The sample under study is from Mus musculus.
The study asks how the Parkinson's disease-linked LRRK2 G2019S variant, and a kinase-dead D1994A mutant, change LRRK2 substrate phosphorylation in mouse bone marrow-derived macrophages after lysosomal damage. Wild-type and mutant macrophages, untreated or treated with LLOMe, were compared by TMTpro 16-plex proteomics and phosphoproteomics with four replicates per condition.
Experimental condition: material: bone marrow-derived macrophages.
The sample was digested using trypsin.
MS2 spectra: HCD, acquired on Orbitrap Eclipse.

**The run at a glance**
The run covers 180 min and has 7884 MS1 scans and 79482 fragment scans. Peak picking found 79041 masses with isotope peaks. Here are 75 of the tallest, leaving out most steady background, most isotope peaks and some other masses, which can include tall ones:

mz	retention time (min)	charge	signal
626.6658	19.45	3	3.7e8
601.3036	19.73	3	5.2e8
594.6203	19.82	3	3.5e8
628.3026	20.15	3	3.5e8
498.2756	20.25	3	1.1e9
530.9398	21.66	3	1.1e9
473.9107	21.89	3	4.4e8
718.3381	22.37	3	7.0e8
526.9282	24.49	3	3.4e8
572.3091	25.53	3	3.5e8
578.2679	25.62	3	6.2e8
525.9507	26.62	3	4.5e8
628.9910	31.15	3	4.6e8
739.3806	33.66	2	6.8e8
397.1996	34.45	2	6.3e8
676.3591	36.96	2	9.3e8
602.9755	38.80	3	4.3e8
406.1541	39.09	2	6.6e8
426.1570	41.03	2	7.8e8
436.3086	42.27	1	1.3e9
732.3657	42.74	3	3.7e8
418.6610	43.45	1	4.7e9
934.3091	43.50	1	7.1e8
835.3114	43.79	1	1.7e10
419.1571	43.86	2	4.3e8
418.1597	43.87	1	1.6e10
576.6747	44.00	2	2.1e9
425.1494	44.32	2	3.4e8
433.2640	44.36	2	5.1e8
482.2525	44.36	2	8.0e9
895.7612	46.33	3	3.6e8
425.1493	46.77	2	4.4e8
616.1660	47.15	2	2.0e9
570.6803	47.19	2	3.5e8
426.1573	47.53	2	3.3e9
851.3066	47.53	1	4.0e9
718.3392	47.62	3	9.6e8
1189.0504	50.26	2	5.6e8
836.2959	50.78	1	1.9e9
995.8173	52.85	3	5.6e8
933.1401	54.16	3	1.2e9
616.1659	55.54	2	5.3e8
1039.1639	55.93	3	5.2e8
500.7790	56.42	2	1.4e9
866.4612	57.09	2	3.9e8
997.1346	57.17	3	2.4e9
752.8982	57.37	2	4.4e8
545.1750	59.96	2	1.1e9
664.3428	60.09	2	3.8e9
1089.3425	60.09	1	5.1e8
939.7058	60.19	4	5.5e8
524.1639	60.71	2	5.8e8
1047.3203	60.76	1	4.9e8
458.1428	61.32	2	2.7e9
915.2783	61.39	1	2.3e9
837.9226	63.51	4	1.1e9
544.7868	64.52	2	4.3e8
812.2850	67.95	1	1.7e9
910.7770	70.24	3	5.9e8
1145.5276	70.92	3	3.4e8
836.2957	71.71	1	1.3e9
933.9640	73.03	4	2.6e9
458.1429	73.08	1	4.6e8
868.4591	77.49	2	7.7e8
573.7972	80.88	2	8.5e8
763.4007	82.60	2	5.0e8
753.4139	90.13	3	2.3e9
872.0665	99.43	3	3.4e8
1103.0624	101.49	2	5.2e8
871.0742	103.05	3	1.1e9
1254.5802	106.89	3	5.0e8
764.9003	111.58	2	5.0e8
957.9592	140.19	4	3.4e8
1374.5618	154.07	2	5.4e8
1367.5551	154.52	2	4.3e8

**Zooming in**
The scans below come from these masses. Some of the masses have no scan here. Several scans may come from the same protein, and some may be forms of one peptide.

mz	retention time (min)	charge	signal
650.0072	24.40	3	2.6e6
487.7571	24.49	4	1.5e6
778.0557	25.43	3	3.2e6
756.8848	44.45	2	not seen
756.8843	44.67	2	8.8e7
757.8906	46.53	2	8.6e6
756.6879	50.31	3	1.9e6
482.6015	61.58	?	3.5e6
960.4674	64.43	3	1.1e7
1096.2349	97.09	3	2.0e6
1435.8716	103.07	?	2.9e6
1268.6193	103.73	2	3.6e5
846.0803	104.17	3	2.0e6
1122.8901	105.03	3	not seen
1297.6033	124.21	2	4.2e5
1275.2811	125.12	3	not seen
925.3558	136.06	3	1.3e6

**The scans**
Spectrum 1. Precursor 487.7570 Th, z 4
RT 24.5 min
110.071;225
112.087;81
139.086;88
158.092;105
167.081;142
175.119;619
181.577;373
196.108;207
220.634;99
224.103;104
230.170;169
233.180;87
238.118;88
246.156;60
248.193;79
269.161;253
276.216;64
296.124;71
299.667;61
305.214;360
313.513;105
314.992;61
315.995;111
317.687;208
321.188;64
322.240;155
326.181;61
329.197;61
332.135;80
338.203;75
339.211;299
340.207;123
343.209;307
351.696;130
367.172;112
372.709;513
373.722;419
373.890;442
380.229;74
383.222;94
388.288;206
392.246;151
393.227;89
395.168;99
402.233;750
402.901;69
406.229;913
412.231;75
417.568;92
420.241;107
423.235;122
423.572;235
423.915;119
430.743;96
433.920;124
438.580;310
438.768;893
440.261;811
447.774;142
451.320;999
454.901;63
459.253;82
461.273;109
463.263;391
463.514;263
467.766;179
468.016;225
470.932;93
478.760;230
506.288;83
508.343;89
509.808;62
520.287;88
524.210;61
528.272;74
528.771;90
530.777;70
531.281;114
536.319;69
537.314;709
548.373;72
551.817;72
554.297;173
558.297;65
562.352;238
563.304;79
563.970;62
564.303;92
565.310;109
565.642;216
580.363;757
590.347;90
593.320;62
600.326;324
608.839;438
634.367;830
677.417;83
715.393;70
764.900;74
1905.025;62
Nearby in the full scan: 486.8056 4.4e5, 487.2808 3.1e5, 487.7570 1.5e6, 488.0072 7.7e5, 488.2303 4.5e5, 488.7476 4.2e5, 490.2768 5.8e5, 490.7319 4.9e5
Peak annotations: [(175.119, "y1"), (246.156, "y2"), (343.209, "y3"), (440.261, "y4"), (220.634, "y4^2"), (537.314, "y5"), (269.161, "y5^2"), (634.367, "y6"), (317.687, "y6^2"), (392.246, "b1"), (506.288, "b2"), (593.320, "b3"), (509.808, "b6^2"), (340.207, "b6^3"), (383.222, "b7^3"), (158.092, "y1-NH3"), (326.181, "y3-NH3"), (423.235, "y4-NH3"), (520.287, "y5-NH3"), (608.839, "b8-H3PO4^2"), (463.263, "p-H3PO4^4"), (112.087, "Imm-R-NH3"), (305.214, "whole tag"), (463.514, "p-H3PO4^4+i")]
Match: (+304.21)-SNSLRRES(+79.97)PPPPAR
Reliability: 98%
From: Serine/threonine-protein kinase PAK 4 (Pak4, Q8BTW9)

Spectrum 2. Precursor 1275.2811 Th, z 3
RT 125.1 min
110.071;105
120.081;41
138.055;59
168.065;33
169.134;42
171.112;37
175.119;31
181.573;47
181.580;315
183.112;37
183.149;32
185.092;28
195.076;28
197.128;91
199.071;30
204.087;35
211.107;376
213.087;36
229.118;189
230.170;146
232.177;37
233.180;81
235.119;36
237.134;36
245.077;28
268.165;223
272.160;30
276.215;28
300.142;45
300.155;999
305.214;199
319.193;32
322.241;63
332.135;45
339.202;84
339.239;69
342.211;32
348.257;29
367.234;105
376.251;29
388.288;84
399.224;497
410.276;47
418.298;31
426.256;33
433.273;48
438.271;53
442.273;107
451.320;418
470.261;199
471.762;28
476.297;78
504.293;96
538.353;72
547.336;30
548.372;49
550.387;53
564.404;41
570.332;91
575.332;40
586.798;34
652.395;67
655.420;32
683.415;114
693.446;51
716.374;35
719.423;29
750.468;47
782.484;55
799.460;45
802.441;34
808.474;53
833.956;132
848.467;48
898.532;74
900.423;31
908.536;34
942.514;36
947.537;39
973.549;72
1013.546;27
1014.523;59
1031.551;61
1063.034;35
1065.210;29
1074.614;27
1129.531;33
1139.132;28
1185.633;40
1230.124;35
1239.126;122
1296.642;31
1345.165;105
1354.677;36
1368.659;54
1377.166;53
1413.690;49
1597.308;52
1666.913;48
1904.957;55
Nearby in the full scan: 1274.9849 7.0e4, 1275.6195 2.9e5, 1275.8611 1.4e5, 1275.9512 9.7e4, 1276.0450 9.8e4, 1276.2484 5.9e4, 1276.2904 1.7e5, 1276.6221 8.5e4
Peak annotations: [(451.320, "y1"), (538.353, "y2"), (652.395, "y3"), (799.460, "y4"), (898.532, "y5"), (1666.913, "y12"), (833.956, "y12^2"), (1063.034, "y16^2"), (229.118, "b2"), (300.155, "b3"), (399.224, "b4"), (470.261, "b5"), (973.549, "b10"), (1185.633, "b12"), (1377.166, "y22-H3PO4^2"), (211.107, "b2-H2O"), (272.160, "a3"), (169.134, "int(PV-CO)"), (171.112, "int(VA)"), (185.092, "int(PD-CO)"), (197.128, "int(PV)"), (213.087, "int(PD)"), (235.119, "int(HP)"), (237.134, "int(VH)"), (268.165, "int(VAP)"), (339.202, "int(AVAP)"), (367.234, "int(VAPV)"), (504.293, "int(PVAVH)"), (110.071, "Imm-H"), (120.081, "Imm-F"), (305.214, "whole tag")]
Match: (+42.01)-SVAVAPVAVHPDS(+79.97)M(+15.99)LSEAEEPREVATDVFNSK(+304.21)
Reliability: 45%
Competing matches: (+42.01)-SVAVAPVAVHPDSM(+15.99)LS(+79.97)EAEEPREVATDVFNSK(+304.21) (40%)
The doubt is over which residue is modified.
From: Tumor necrosis factor alpha-induced protein 8 (Tnfaip8, D3Z325)

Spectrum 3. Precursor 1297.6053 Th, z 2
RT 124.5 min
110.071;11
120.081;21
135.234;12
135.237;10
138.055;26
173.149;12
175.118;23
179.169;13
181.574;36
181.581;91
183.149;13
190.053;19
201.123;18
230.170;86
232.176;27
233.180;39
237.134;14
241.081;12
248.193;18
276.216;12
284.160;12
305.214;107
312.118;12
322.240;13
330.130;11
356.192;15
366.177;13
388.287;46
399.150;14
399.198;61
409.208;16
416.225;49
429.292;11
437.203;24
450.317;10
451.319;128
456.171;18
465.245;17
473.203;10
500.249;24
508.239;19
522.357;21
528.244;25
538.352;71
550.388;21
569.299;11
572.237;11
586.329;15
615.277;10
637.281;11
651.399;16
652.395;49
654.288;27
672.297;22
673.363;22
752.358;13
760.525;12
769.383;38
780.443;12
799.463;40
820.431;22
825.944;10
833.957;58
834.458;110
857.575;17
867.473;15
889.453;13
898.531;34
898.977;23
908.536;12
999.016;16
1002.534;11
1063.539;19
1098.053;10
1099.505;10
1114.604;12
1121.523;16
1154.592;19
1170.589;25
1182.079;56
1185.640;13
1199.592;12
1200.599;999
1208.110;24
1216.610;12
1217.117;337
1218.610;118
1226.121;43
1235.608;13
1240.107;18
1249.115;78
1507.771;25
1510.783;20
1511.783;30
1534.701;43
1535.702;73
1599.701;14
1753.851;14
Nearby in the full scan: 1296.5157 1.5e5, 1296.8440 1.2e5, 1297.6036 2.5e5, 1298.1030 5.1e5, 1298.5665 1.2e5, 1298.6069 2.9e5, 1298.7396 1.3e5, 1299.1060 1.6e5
Peak annotations: [(451.319, "y1"), (538.352, "y2"), (652.395, "y3"), (799.463, "y4"), (898.531, "y5"), (1114.604, "y7"), (1185.640, "y8"), (833.957, "y12^2"), (190.053, "b1"), (572.237, "b5-H3PO4"), (120.081, "Imm-F"), (305.214, "whole tag"), (834.458, "y12^2+i")]
Match: (+42.01)-M(+15.99)LS(+79.97)EAEEPREVATDVFNSK(+304.21)
Reliability: 90%
From: Tumor necrosis factor alpha-induced protein 8 (Tnfaip8, D3Z325)

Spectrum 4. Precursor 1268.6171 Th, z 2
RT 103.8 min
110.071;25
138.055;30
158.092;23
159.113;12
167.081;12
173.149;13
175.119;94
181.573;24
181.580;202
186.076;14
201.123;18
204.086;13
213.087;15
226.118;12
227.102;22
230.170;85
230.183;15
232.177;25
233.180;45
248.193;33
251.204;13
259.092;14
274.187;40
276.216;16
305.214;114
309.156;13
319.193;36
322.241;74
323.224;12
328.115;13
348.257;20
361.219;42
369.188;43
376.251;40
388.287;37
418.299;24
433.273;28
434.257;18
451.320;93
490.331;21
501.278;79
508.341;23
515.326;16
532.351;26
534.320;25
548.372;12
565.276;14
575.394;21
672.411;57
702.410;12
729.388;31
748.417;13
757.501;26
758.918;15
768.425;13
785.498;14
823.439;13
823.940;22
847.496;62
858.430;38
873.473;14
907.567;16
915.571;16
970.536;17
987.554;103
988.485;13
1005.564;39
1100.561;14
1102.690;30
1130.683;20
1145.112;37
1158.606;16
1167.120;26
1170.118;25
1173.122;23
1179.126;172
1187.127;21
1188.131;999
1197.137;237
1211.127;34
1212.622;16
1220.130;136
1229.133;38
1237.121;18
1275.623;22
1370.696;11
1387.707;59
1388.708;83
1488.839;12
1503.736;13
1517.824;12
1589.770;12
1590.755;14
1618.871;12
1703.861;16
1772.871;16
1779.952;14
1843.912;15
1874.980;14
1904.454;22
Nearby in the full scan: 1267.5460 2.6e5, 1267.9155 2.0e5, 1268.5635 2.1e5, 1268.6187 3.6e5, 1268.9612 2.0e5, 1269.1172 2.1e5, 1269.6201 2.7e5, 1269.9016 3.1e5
Peak annotations: [(175.119, "y1"), (274.187, "y2"), (361.219, "y3"), (565.276, "y5"), (376.251, "b1"), (532.351, "b2"), (158.092, "y1-NH3"), (501.278, "y5-CH4SO"), (729.388, "y7-CH4SO"), (858.430, "y8-CH4SO"), (1100.561, "y10-CH4SO"), (1387.707, "y13-CH4SO"), (1589.770, "y15-CH4SO"), (515.326, "b2-NH3"), (672.411, "b4-H3PO4"), (785.498, "b5-H3PO4"), (987.554, "b7-H3PO4"), (758.918, "b12-H3PO4^2"), (823.439, "b13-H3PO4^2"), (348.257, "a1"), (575.394, "a3"), (305.214, "whole tag"), (823.940, "b13-H3PO4^2+i"), (1388.708, "y13-CH4SO+i")]
Match: (+304.21)-ARAS(+79.97)LSDLSSLEEVEGM(+15.99)SVR
Reliability: 40%
Competing matches: (+304.21)-ARASLSDLS(+79.97)SLEEVEGM(+15.99)SVR (25%); (+304.21)-ARASLSDLSS(+79.97)LEEVEGM(+15.99)SVR (15%); (+304.21)-ARASLS(+79.97)DLSSLEEVEGM(+15.99)SVR (5%)
The doubt is over which residue is modified.
From: E3 ubiquitin-protein ligase RNF34 (Rnf34, Q99KR6)

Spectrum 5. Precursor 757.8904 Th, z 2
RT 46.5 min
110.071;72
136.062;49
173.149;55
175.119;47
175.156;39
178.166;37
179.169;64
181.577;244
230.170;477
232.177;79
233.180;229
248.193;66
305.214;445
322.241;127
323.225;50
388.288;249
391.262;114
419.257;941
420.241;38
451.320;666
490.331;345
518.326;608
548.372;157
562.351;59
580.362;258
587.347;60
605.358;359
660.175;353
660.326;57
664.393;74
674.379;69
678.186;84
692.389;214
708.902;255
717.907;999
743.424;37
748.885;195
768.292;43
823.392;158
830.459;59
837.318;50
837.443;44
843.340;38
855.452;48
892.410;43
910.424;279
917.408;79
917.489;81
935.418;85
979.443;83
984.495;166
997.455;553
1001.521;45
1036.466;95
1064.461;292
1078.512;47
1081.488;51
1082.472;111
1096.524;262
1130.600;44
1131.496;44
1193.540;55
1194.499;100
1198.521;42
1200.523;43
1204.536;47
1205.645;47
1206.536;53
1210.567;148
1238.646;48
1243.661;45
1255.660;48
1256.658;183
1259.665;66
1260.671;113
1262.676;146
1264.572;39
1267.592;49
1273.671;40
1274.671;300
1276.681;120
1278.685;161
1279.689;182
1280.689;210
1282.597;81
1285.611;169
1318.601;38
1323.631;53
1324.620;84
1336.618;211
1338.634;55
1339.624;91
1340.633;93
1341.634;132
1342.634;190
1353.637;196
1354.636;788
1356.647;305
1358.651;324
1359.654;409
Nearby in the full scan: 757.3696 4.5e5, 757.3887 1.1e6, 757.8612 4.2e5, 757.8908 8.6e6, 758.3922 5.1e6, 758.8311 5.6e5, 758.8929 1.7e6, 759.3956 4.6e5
Peak annotations: [(451.320, "y1"), (580.362, "y2"), (823.392, "y3"), (910.424, "y4"), (997.455, "y5"), (1096.524, "y6"), (419.257, "b1"), (518.326, "b2"), (605.358, "b3"), (692.389, "b4"), (935.418, "b5"), (1064.461, "b6"), (562.351, "y2-H2O"), (892.410, "y4-H2O"), (979.443, "y5-H2O"), (1078.512, "y6-H2O"), (587.347, "b3-H2O"), (674.379, "b4-H2O"), (917.408, "b5-H2O"), (391.262, "a1"), (490.331, "a2"), (664.393, "a4"), (1036.466, "a6"), (708.902, "p-H3PO4^2"), (748.885, "p-H2O^2"), (305.214, "whole tag")]
Match: (+304.21)-NVSSY(+79.97)EK(+304.21)
Reliability: 99%
From: Protein kinase C and casein kinase substrate in neurons protein 2 (Pacsin2, Q9WVE8)

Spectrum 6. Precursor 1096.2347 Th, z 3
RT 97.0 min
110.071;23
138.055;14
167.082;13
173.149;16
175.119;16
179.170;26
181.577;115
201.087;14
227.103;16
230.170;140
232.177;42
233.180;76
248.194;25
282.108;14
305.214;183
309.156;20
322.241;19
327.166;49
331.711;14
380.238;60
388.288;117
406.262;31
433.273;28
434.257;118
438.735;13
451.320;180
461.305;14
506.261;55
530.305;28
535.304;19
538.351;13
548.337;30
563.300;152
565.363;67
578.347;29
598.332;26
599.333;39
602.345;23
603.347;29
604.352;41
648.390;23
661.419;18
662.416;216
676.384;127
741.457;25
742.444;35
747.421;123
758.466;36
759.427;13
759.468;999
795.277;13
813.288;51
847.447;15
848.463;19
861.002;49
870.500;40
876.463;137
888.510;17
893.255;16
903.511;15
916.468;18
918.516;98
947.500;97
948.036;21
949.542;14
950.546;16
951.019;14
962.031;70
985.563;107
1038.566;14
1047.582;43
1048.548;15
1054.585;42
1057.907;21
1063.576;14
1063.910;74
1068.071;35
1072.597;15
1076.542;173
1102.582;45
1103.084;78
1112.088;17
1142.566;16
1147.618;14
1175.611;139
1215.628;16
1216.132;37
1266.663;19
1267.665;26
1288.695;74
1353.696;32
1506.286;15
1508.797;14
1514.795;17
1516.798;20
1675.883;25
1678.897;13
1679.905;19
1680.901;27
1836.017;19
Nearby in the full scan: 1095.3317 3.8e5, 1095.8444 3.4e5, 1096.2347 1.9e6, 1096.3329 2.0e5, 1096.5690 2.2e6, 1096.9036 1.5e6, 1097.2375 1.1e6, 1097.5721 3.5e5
Peak annotations: [(451.320, "y1"), (565.363, "y2"), (662.416, "y3"), (331.711, "y3^2"), (759.468, "y4"), (380.238, "y4^2"), (888.510, "y5"), (985.563, "y6"), (434.257, "b1"), (563.300, "b2"), (676.384, "b3"), (747.421, "b4"), (876.463, "b5"), (947.500, "b6"), (1076.542, "b7"), (1175.611, "b8"), (1288.695, "b9"), (861.002, "b10^2"), (1836.017, "b11"), (918.516, "b11^2"), (962.031, "b12^2"), (1068.071, "b14^2"), (548.337, "y2-NH3"), (741.457, "y4-H2O"), (742.444, "y4-NH3"), (870.500, "y5-H2O"), (1054.585, "y7-H3PO4"), (1266.663, "y9-H3PO4"), (1353.696, "y10-H3PO4"), (951.019, "y12-H3PO4^2"), (1102.582, "b15-H3PO4^2"), (1142.566, "b15-H2O^2"), (1215.628, "b17-H3PO4^2"), (406.262, "a1"), (535.304, "a2"), (648.390, "a3"), (848.463, "a5"), (1048.548, "a7"), (1147.618, "a8"), (1063.576, "p-H3PO4^3"), (201.087, "int(AE)"), (227.103, "int(PE)"), (309.156, "int(PPN)"), (661.419, "int(IK(+304.21)D)"), (305.214, "whole tag"), (1103.084, "b15-H3PO4^2+i"), (1216.132, "b17-H3PO4^2+i"), (1267.665, "y9-H3PO4+i")]
Match: (+304.21)-EELAEAEVIK(+304.21)DSPDS(+79.97)PEPPNK(+304.21)
Reliability: 95%
From: Integrator complex subunit 13 (IntS13, Q8QZV7)

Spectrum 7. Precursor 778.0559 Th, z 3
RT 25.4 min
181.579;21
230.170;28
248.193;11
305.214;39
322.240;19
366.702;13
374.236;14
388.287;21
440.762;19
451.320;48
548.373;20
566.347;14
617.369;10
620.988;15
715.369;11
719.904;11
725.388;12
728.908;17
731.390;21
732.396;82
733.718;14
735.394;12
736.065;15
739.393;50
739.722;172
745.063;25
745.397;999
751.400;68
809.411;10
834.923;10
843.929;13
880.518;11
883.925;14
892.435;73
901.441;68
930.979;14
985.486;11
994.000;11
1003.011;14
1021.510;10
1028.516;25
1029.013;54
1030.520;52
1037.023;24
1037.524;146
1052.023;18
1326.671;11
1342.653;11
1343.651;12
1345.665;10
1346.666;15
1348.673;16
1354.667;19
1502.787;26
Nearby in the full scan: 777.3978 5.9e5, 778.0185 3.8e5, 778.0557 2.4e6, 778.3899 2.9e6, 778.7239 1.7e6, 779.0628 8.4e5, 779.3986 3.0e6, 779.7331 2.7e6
Peak annotations: [(451.320, "y1"), (566.347, "y2"), (880.518, "y5"), (440.762, "y5^2"), (1502.787, "y12"), (809.411, "y13^2"), (930.979, "y15^2"), (620.988, "y15^3"), (617.369, "b3-H3PO4"), (732.396, "b4-H3PO4"), (366.702, "b4-H3PO4^2"), (1354.667, "b11-H3PO4"), (834.923, "b14-H3PO4^2"), (892.435, "b15-H3PO4^2"), (745.397, "p-H3PO4^3"), (305.214, "whole tag")]
Match: (+304.21)-S(+79.97)SRDGPGGPQEASRDK(+304.21)
Reliability: 80%
Competing matches: (+304.21)-SS(+79.97)RDGPGGPQEASRDK(+304.21) (10%)
The doubt is over which residue is modified.
From: Serine/threonine-protein kinase PAK 4 (Pak4, Q8BTW9)

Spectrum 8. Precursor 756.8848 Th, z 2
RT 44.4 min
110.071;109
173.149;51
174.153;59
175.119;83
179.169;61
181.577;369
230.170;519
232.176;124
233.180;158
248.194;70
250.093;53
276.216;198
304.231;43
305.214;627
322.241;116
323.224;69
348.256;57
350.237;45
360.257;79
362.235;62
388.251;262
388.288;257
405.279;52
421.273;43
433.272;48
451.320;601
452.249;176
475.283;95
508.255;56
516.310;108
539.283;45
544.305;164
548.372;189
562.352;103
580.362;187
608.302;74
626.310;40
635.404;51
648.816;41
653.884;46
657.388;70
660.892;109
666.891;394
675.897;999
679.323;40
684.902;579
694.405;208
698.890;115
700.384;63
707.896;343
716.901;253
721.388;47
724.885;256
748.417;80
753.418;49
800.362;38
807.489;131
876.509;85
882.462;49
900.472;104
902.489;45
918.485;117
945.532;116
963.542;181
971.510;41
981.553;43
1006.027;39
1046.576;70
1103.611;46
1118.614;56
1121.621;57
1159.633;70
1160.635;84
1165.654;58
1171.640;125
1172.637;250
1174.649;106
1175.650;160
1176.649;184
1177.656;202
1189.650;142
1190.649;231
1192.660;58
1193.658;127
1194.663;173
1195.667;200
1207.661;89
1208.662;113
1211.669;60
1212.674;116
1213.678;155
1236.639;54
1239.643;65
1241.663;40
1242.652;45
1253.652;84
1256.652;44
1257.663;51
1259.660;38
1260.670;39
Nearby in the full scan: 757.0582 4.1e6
Peak annotations: [(451.320, "y1"), (580.362, "y2"), (694.405, "y3"), (807.489, "y4"), (452.249, "b1"), (539.283, "b2"), (562.352, "y2-H2O"), (876.509, "y5-H3PO4"), (963.542, "y6-H3PO4"), (475.283, "b2-CH4SO"), (608.302, "b3-H3PO4"), (721.388, "b4-H3PO4"), (707.896, "p-H3PO4^2"), (724.885, "p-CH4SO^2"), (305.214, "whole tag")]
Match: (+304.21)-M(+15.99)SS(+79.97)LNEK(+304.21)
Reliability: 98%
From: Chemerin-like receptor 1 (Cmklr1, P97468)

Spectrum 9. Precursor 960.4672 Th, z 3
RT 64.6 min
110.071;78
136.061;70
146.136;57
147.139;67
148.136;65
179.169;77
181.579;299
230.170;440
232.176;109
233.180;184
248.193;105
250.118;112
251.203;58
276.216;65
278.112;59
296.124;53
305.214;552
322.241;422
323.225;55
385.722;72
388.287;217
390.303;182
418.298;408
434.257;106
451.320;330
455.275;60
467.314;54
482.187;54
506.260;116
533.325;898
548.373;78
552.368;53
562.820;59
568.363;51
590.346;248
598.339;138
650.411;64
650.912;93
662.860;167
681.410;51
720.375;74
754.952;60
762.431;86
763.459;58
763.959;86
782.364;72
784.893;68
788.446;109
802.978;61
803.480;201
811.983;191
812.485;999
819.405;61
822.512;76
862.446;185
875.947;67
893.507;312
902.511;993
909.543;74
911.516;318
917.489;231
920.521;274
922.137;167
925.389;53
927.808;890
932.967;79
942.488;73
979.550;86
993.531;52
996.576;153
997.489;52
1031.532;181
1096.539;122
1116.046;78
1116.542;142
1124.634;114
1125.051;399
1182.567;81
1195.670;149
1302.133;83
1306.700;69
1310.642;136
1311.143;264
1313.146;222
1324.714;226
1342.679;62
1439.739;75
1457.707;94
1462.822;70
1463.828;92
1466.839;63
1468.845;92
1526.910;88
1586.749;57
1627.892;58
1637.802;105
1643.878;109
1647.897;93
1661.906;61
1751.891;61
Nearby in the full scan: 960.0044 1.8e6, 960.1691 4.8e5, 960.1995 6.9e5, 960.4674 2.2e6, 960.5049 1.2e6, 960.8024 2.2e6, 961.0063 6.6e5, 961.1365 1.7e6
Peak annotations: [(451.320, "y1"), (822.512, "y4"), (909.543, "y5"), (455.275, "y5^2"), (996.576, "y6"), (1124.634, "y7"), (562.820, "y7^2"), (1195.670, "y8"), (598.339, "y8^2"), (1324.714, "y9"), (662.860, "y9^2"), (1439.739, "y10"), (720.375, "y10^2"), (784.893, "y11^2"), (418.298, "b1"), (533.325, "b2"), (590.346, "b3"), (788.446, "b5"), (917.489, "b6"), (1031.532, "b7"), (979.550, "y6-NH3"), (1306.700, "y9-H2O"), (1637.802, "y12-H3PO4"), (819.405, "y12-H3PO4^2"), (875.947, "y13-H3PO4^2"), (932.967, "y14-H3PO4^2"), (997.489, "y15-H3PO4^2"), (1096.539, "y17-H3PO4^2"), (1125.051, "y18-H3PO4^2"), (1182.567, "y19-H3PO4^2"), (1342.679, "b10-H3PO4"), (1457.707, "b11-H3PO4"), (1586.749, "b12-H3PO4"), (390.303, "a1"), (927.808, "p-H3PO4^3"), (305.214, "whole tag")]
Match: (+304.21)-LDGPTENIS(+79.97)EDEAQSSSQRK(+304.21)
Reliability: 99%
From: La ribonucleoprotein 1B (Larp1b, F6U5V1)

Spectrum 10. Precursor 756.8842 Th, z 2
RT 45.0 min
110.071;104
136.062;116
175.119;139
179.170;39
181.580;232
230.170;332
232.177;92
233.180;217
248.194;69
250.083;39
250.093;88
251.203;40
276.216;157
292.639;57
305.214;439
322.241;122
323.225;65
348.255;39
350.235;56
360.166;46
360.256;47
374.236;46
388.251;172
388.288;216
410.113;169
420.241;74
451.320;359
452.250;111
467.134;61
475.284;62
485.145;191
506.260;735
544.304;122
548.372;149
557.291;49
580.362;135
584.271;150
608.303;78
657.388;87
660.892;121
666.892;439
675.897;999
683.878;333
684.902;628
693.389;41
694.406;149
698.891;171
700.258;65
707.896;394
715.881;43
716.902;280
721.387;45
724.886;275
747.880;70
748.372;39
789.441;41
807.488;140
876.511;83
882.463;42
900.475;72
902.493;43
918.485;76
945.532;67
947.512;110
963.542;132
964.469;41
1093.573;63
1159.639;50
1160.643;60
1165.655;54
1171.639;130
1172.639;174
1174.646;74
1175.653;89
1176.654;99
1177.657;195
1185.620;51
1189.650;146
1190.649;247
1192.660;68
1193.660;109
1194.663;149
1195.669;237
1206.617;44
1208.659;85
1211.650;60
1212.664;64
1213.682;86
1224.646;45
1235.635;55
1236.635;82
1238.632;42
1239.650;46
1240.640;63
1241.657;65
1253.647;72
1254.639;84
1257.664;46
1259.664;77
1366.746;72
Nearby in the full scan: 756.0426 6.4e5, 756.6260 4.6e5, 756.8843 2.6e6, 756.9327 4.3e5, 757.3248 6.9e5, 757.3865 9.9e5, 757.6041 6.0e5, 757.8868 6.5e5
The same precursor as scan 8. The peaks in common include that scan's b1, y1, y2, y3 and y4.
Peak annotations: [(451.320, "y1"), (580.362, "y2"), (694.406, "y3"), (807.488, "y4"), (452.250, "b1"), (876.511, "y5-H3PO4"), (963.542, "y6-H3PO4"), (475.284, "b2-CH4SO"), (608.303, "b3-H3PO4"), (721.387, "b4-H3PO4"), (964.469, "b6-H3PO4"), (707.896, "p-H3PO4^2"), (724.886, "p-CH4SO^2"), (747.880, "p-H2O^2"), (748.372, "p-NH3^2"), (305.214, "whole tag")]
Match: (+304.21)-M(+15.99)SS(+79.97)LNEK(+304.21)
Reliability: 75%
Competing matches: (+304.21)-M(+15.99)S(+79.97)SLNEK(+304.21) (15%)
The doubt is over which residue is modified.
From: Chemerin-like receptor 1 (Cmklr1, P97468)

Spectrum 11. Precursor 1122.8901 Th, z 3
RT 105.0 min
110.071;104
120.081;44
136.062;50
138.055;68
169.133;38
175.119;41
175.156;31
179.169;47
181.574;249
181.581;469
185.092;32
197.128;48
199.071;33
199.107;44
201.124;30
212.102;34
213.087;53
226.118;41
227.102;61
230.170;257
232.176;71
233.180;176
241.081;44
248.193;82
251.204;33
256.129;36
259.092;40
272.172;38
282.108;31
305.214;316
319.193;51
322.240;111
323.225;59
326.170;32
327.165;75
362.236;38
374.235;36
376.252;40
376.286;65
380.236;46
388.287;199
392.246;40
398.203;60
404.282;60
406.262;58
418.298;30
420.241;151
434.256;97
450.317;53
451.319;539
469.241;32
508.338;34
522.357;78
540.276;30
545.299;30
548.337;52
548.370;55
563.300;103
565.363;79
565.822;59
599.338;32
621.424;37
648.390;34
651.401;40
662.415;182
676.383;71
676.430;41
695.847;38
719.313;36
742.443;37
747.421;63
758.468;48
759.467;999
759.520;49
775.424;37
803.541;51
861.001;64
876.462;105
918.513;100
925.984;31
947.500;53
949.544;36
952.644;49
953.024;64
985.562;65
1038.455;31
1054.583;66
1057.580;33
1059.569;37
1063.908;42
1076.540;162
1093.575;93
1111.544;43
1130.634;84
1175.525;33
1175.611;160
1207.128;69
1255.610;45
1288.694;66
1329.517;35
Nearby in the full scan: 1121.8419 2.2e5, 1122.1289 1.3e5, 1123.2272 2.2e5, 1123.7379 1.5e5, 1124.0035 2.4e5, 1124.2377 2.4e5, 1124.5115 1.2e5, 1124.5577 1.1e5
Against scan 6, this peptide measures about 79.97 Da heavier. Recurring here: scan 6's b10^2, b11^2, y1, y2, y3, y4, y4^2 and y6.
Peak annotations: [(451.319, "y1"), (565.363, "y2"), (662.415, "y3"), (759.467, "y4"), (380.236, "y4^2"), (985.562, "y6"), (434.256, "b1"), (563.300, "b2"), (676.383, "b3"), (747.421, "b4"), (876.462, "b5"), (947.500, "b6"), (1076.540, "b7"), (1175.611, "b8"), (1288.694, "b9"), (861.001, "b10^2"), (918.513, "b11^2"), (548.337, "y2-NH3"), (742.443, "y4-NH3"), (1054.583, "y7-H3PO4"), (953.024, "b12-H3PO4^2"), (1255.610, "b17-H3PO4^2"), (406.262, "a1"), (648.390, "a3"), (305.214, "whole tag")]
Match: (+304.21)-EELAEAEVIK(+304.21)DS(+79.97)PDS(+79.97)PEPPNK(+304.21)
Reliability: 99%
From: Integrator complex subunit 13 (IntS13, Q8QZV7)

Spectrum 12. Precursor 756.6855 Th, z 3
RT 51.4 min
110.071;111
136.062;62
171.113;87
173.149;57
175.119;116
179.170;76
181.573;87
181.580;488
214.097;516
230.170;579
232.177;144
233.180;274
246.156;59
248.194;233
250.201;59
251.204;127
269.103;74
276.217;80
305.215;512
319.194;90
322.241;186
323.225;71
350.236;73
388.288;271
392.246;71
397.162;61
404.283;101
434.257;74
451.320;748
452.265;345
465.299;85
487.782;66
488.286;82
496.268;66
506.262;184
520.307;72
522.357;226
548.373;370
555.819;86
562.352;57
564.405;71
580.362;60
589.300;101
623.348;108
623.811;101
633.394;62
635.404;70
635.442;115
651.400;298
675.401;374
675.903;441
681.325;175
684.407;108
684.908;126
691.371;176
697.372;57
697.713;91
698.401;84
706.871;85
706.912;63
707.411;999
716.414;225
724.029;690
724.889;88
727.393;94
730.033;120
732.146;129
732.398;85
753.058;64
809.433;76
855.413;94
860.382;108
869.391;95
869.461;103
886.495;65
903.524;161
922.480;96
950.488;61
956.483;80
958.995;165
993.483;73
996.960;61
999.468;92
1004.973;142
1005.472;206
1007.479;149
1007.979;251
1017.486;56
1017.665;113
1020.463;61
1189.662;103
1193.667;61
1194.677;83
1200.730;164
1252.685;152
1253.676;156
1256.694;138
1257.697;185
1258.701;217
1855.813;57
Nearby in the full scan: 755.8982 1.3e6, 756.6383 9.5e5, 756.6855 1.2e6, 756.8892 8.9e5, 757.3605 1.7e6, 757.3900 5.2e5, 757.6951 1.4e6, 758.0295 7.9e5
Peak annotations: [(451.320, "y1"), (809.433, "y4"), (623.348, "b4"), (496.268, "b7^2"), (589.300, "b9^2"), (993.483, "y6-H3PO4"), (623.811, "b10-H3PO4^2"), (681.325, "b11-H3PO4^2"), (860.382, "b14-H3PO4^2"), (724.029, "p-H3PO4^3"), (305.215, "whole tag")]
Match: (+304.21)-GGFGPRDADS(+79.97)DENDK(+304.21)
Reliability: 90%
From: Pumilio homolog 1 (Pum1, Q80U78)

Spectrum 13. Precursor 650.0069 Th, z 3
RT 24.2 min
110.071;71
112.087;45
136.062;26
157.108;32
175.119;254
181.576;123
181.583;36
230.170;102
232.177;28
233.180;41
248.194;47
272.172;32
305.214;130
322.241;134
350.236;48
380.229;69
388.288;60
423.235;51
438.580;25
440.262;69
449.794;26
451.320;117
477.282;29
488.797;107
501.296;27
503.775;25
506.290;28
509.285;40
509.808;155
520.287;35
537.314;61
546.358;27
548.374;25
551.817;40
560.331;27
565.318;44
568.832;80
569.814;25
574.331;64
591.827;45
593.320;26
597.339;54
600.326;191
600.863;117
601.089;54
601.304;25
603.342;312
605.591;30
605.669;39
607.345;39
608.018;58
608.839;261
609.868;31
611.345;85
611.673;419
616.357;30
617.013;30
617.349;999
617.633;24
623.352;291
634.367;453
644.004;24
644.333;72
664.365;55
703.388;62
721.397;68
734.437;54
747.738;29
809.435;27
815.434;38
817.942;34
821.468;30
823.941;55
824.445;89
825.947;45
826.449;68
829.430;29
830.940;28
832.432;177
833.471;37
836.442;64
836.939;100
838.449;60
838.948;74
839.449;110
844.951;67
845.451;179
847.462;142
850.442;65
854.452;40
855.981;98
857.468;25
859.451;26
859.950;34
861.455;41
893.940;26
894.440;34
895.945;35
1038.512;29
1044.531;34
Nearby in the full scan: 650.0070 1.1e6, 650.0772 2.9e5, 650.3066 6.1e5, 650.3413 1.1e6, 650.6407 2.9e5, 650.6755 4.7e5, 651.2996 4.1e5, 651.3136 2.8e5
Same neutral mass as scan 1, at another charge and at about the same time. Recurring here: scan 1's b2, b3, b6^2, y1, y4, y5 and y6.
Peak annotations: [(175.119, "y1"), (440.262, "y4"), (537.314, "y5"), (634.367, "y6"), (506.290, "b2"), (593.320, "b3"), (509.808, "b6^2"), (574.331, "b7^2"), (157.108, "y1-H2O"), (423.235, "y4-NH3"), (520.287, "y5-NH3"), (703.388, "y7-H3PO4"), (832.432, "y8-H3PO4"), (501.296, "b6-NH3^2"), (608.839, "b8-H3PO4^2"), (617.349, "p-H3PO4^3"), (644.004, "p-H2O^3"), (644.333, "p-NH3^3"), (112.087, "Imm-R-NH3"), (305.214, "whole tag")]
Match: (+304.21)-SNSLRRES(+79.97)PPPPAR
Reliability: 95%
From: Serine/threonine-protein kinase PAK 4 (Pak4, Q8BTW9)

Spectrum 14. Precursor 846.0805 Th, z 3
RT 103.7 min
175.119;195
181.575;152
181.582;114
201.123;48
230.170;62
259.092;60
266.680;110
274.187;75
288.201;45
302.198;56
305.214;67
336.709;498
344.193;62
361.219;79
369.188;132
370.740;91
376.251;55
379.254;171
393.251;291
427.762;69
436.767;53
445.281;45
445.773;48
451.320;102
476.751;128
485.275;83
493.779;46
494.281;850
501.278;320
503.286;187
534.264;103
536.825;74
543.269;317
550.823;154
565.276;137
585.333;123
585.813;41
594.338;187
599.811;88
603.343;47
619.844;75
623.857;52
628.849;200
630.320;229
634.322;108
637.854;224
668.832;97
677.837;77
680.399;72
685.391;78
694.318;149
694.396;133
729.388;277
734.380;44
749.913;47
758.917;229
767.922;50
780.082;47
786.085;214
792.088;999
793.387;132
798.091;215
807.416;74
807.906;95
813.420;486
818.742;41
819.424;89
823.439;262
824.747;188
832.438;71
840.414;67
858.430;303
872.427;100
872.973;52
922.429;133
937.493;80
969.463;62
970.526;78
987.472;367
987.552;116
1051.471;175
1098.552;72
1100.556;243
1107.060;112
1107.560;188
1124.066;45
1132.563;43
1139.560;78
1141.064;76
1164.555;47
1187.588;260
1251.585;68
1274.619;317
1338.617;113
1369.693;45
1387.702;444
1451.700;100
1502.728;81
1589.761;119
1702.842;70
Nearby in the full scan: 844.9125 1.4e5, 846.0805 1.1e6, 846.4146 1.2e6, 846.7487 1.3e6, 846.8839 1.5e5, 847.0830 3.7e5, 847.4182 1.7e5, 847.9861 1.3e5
Peak annotations: [(175.119, "y1"), (274.187, "y2"), (361.219, "y3"), (565.276, "y5"), (694.318, "y6"), (793.387, "y7"), (922.429, "y8"), (1051.471, "y9"), (1164.555, "y10"), (1251.585, "y11"), (1338.617, "y12"), (1451.700, "y13"), (376.251, "b1"), (266.680, "b2^2"), (302.198, "b3^2"), (543.269, "b7^2"), (599.811, "b8^2"), (807.906, "b12^2"), (872.427, "b13^2"), (344.193, "y3-NH3"), (501.278, "y5-CH4SO"), (630.320, "y6-CH4SO"), (729.388, "y7-CH4SO"), (858.430, "y8-CH4SO"), (987.472, "y9-CH4SO"), (1100.556, "y10-CH4SO"), (1187.588, "y11-CH4SO"), (1274.619, "y12-CH4SO"), (1387.702, "y13-CH4SO"), (1502.728, "y14-CH4SO"), (1589.761, "y15-CH4SO"), (1702.842, "y16-CH4SO"), (336.709, "b4-H3PO4^2"), (393.251, "b5-H3PO4^2"), (436.767, "b6-H3PO4^2"), (476.751, "b6-H2O^2"), (987.552, "b7-H3PO4"), (494.281, "b7-H3PO4^2"), (534.264, "b7-H2O^2"), (550.823, "b8-H3PO4^2"), (594.338, "b9-H3PO4^2"), (634.322, "b9-H2O^2"), (637.854, "b10-H3PO4^2"), (677.837, "b10-H2O^2"), (694.396, "b11-H3PO4^2"), (734.380, "b11-H2O^2"), (758.917, "b12-H3PO4^2"), (823.439, "b13-H3PO4^2"), (872.973, "b14-H3PO4^2"), (937.493, "b15-H3PO4^2"), (1132.563, "b19-H3PO4^2"), (813.420, "p-H3PO4^3"), (824.747, "p-CH4SO^3"), (201.123, "int(LS)"), (259.092, "int(EE)"), (305.214, "whole tag")]
Match: (+304.21)-ARAS(+79.97)LSDLSSLEEVEGM(+15.99)SVR
Reliability: 99%
From: E3 ubiquitin-protein ligase RNF34 (Rnf34, Q99KR6)

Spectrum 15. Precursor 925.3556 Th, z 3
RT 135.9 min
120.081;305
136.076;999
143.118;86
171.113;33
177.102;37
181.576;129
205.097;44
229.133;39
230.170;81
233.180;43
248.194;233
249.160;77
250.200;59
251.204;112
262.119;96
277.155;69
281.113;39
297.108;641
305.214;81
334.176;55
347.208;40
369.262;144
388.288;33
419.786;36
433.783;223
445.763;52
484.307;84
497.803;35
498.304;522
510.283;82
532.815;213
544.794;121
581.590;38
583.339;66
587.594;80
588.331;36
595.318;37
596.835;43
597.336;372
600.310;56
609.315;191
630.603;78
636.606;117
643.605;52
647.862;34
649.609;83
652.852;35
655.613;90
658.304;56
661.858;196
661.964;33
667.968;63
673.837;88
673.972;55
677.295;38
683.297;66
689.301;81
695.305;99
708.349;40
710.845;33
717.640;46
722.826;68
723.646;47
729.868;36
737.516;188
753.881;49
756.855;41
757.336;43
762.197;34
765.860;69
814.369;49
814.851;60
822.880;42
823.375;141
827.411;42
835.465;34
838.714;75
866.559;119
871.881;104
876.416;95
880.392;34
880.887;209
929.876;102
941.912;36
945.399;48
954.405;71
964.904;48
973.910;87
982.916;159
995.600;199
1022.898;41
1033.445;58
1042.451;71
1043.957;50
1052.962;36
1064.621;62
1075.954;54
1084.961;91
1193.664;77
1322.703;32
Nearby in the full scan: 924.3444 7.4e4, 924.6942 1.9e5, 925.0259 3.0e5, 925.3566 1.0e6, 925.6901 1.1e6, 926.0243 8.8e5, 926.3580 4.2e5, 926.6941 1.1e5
Peak annotations: none
Match: none found

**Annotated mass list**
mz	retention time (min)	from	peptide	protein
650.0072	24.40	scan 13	(+304.21)-SNSLRRES(+79.97)PPPPAR	Pak4
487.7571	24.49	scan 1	(+304.21)-SNSLRRES(+79.97)PPPPAR	Pak4
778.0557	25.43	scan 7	(+304.21)-S(+79.97)SRDGPGGPQEASRDK(+304.21) (site uncertain)	Pak4
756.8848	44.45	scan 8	(+304.21)-M(+15.99)SS(+79.97)LNEK(+304.21)	Cmklr1
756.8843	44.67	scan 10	(+304.21)-M(+15.99)SS(+79.97)LNEK(+304.21) (site uncertain)	Cmklr1
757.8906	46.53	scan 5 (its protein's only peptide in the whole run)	(+304.21)-NVSSY(+79.97)EK(+304.21)	Pacsin2 (rests on one peptide)
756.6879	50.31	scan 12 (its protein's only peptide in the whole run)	(+304.21)-GGFGPRDADS(+79.97)DENDK(+304.21)	Pum1 (rests on one peptide)
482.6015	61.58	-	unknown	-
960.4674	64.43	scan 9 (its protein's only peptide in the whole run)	(+304.21)-LDGPTENIS(+79.97)EDEAQSSSQRK(+304.21)	Larp1b (rests on one peptide)
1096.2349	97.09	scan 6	(+304.21)-EELAEAEVIK(+304.21)DSPDS(+79.97)PEPPNK(+304.21)	IntS13
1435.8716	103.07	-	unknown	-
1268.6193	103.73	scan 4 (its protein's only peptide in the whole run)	(+304.21)-ARAS(+79.97)LSDLSSLEEVEGM(+15.99)SVR (site uncertain)	Rnf34 (rests on one peptide)
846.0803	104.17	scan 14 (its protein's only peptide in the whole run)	(+304.21)-ARAS(+79.97)LSDLSSLEEVEGM(+15.99)SVR	Rnf34 (rests on one peptide)
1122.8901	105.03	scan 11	(+304.21)-EELAEAEVIK(+304.21)DS(+79.97)PDS(+79.97)PEPPNK(+304.21)	IntS13
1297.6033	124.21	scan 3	(+42.01)-M(+15.99)LS(+79.97)EAEEPREVATDVFNSK(+304.21)	Tnfaip8
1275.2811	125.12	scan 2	(+42.01)-SVAVAPVAVHPDS(+79.97)M(+15.99)LSEAEEPREVATDVFNSK(+304.21) (site uncertain)	Tnfaip8
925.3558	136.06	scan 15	unknown	-

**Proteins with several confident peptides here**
- Scans 1, 7 and 13: 2 peptides of Serine/threonine-protein kinase PAK 4 (Pak4, Q8BTW9). These scans cover residues 97-110 and 162-177 of its 593 residues.
- Scans 2 and 3: 2 peptides of Tumor necrosis factor alpha-induced protein 8 (Tnfaip8, D3Z325). These scans cover residues 2-33 of its 212 residues.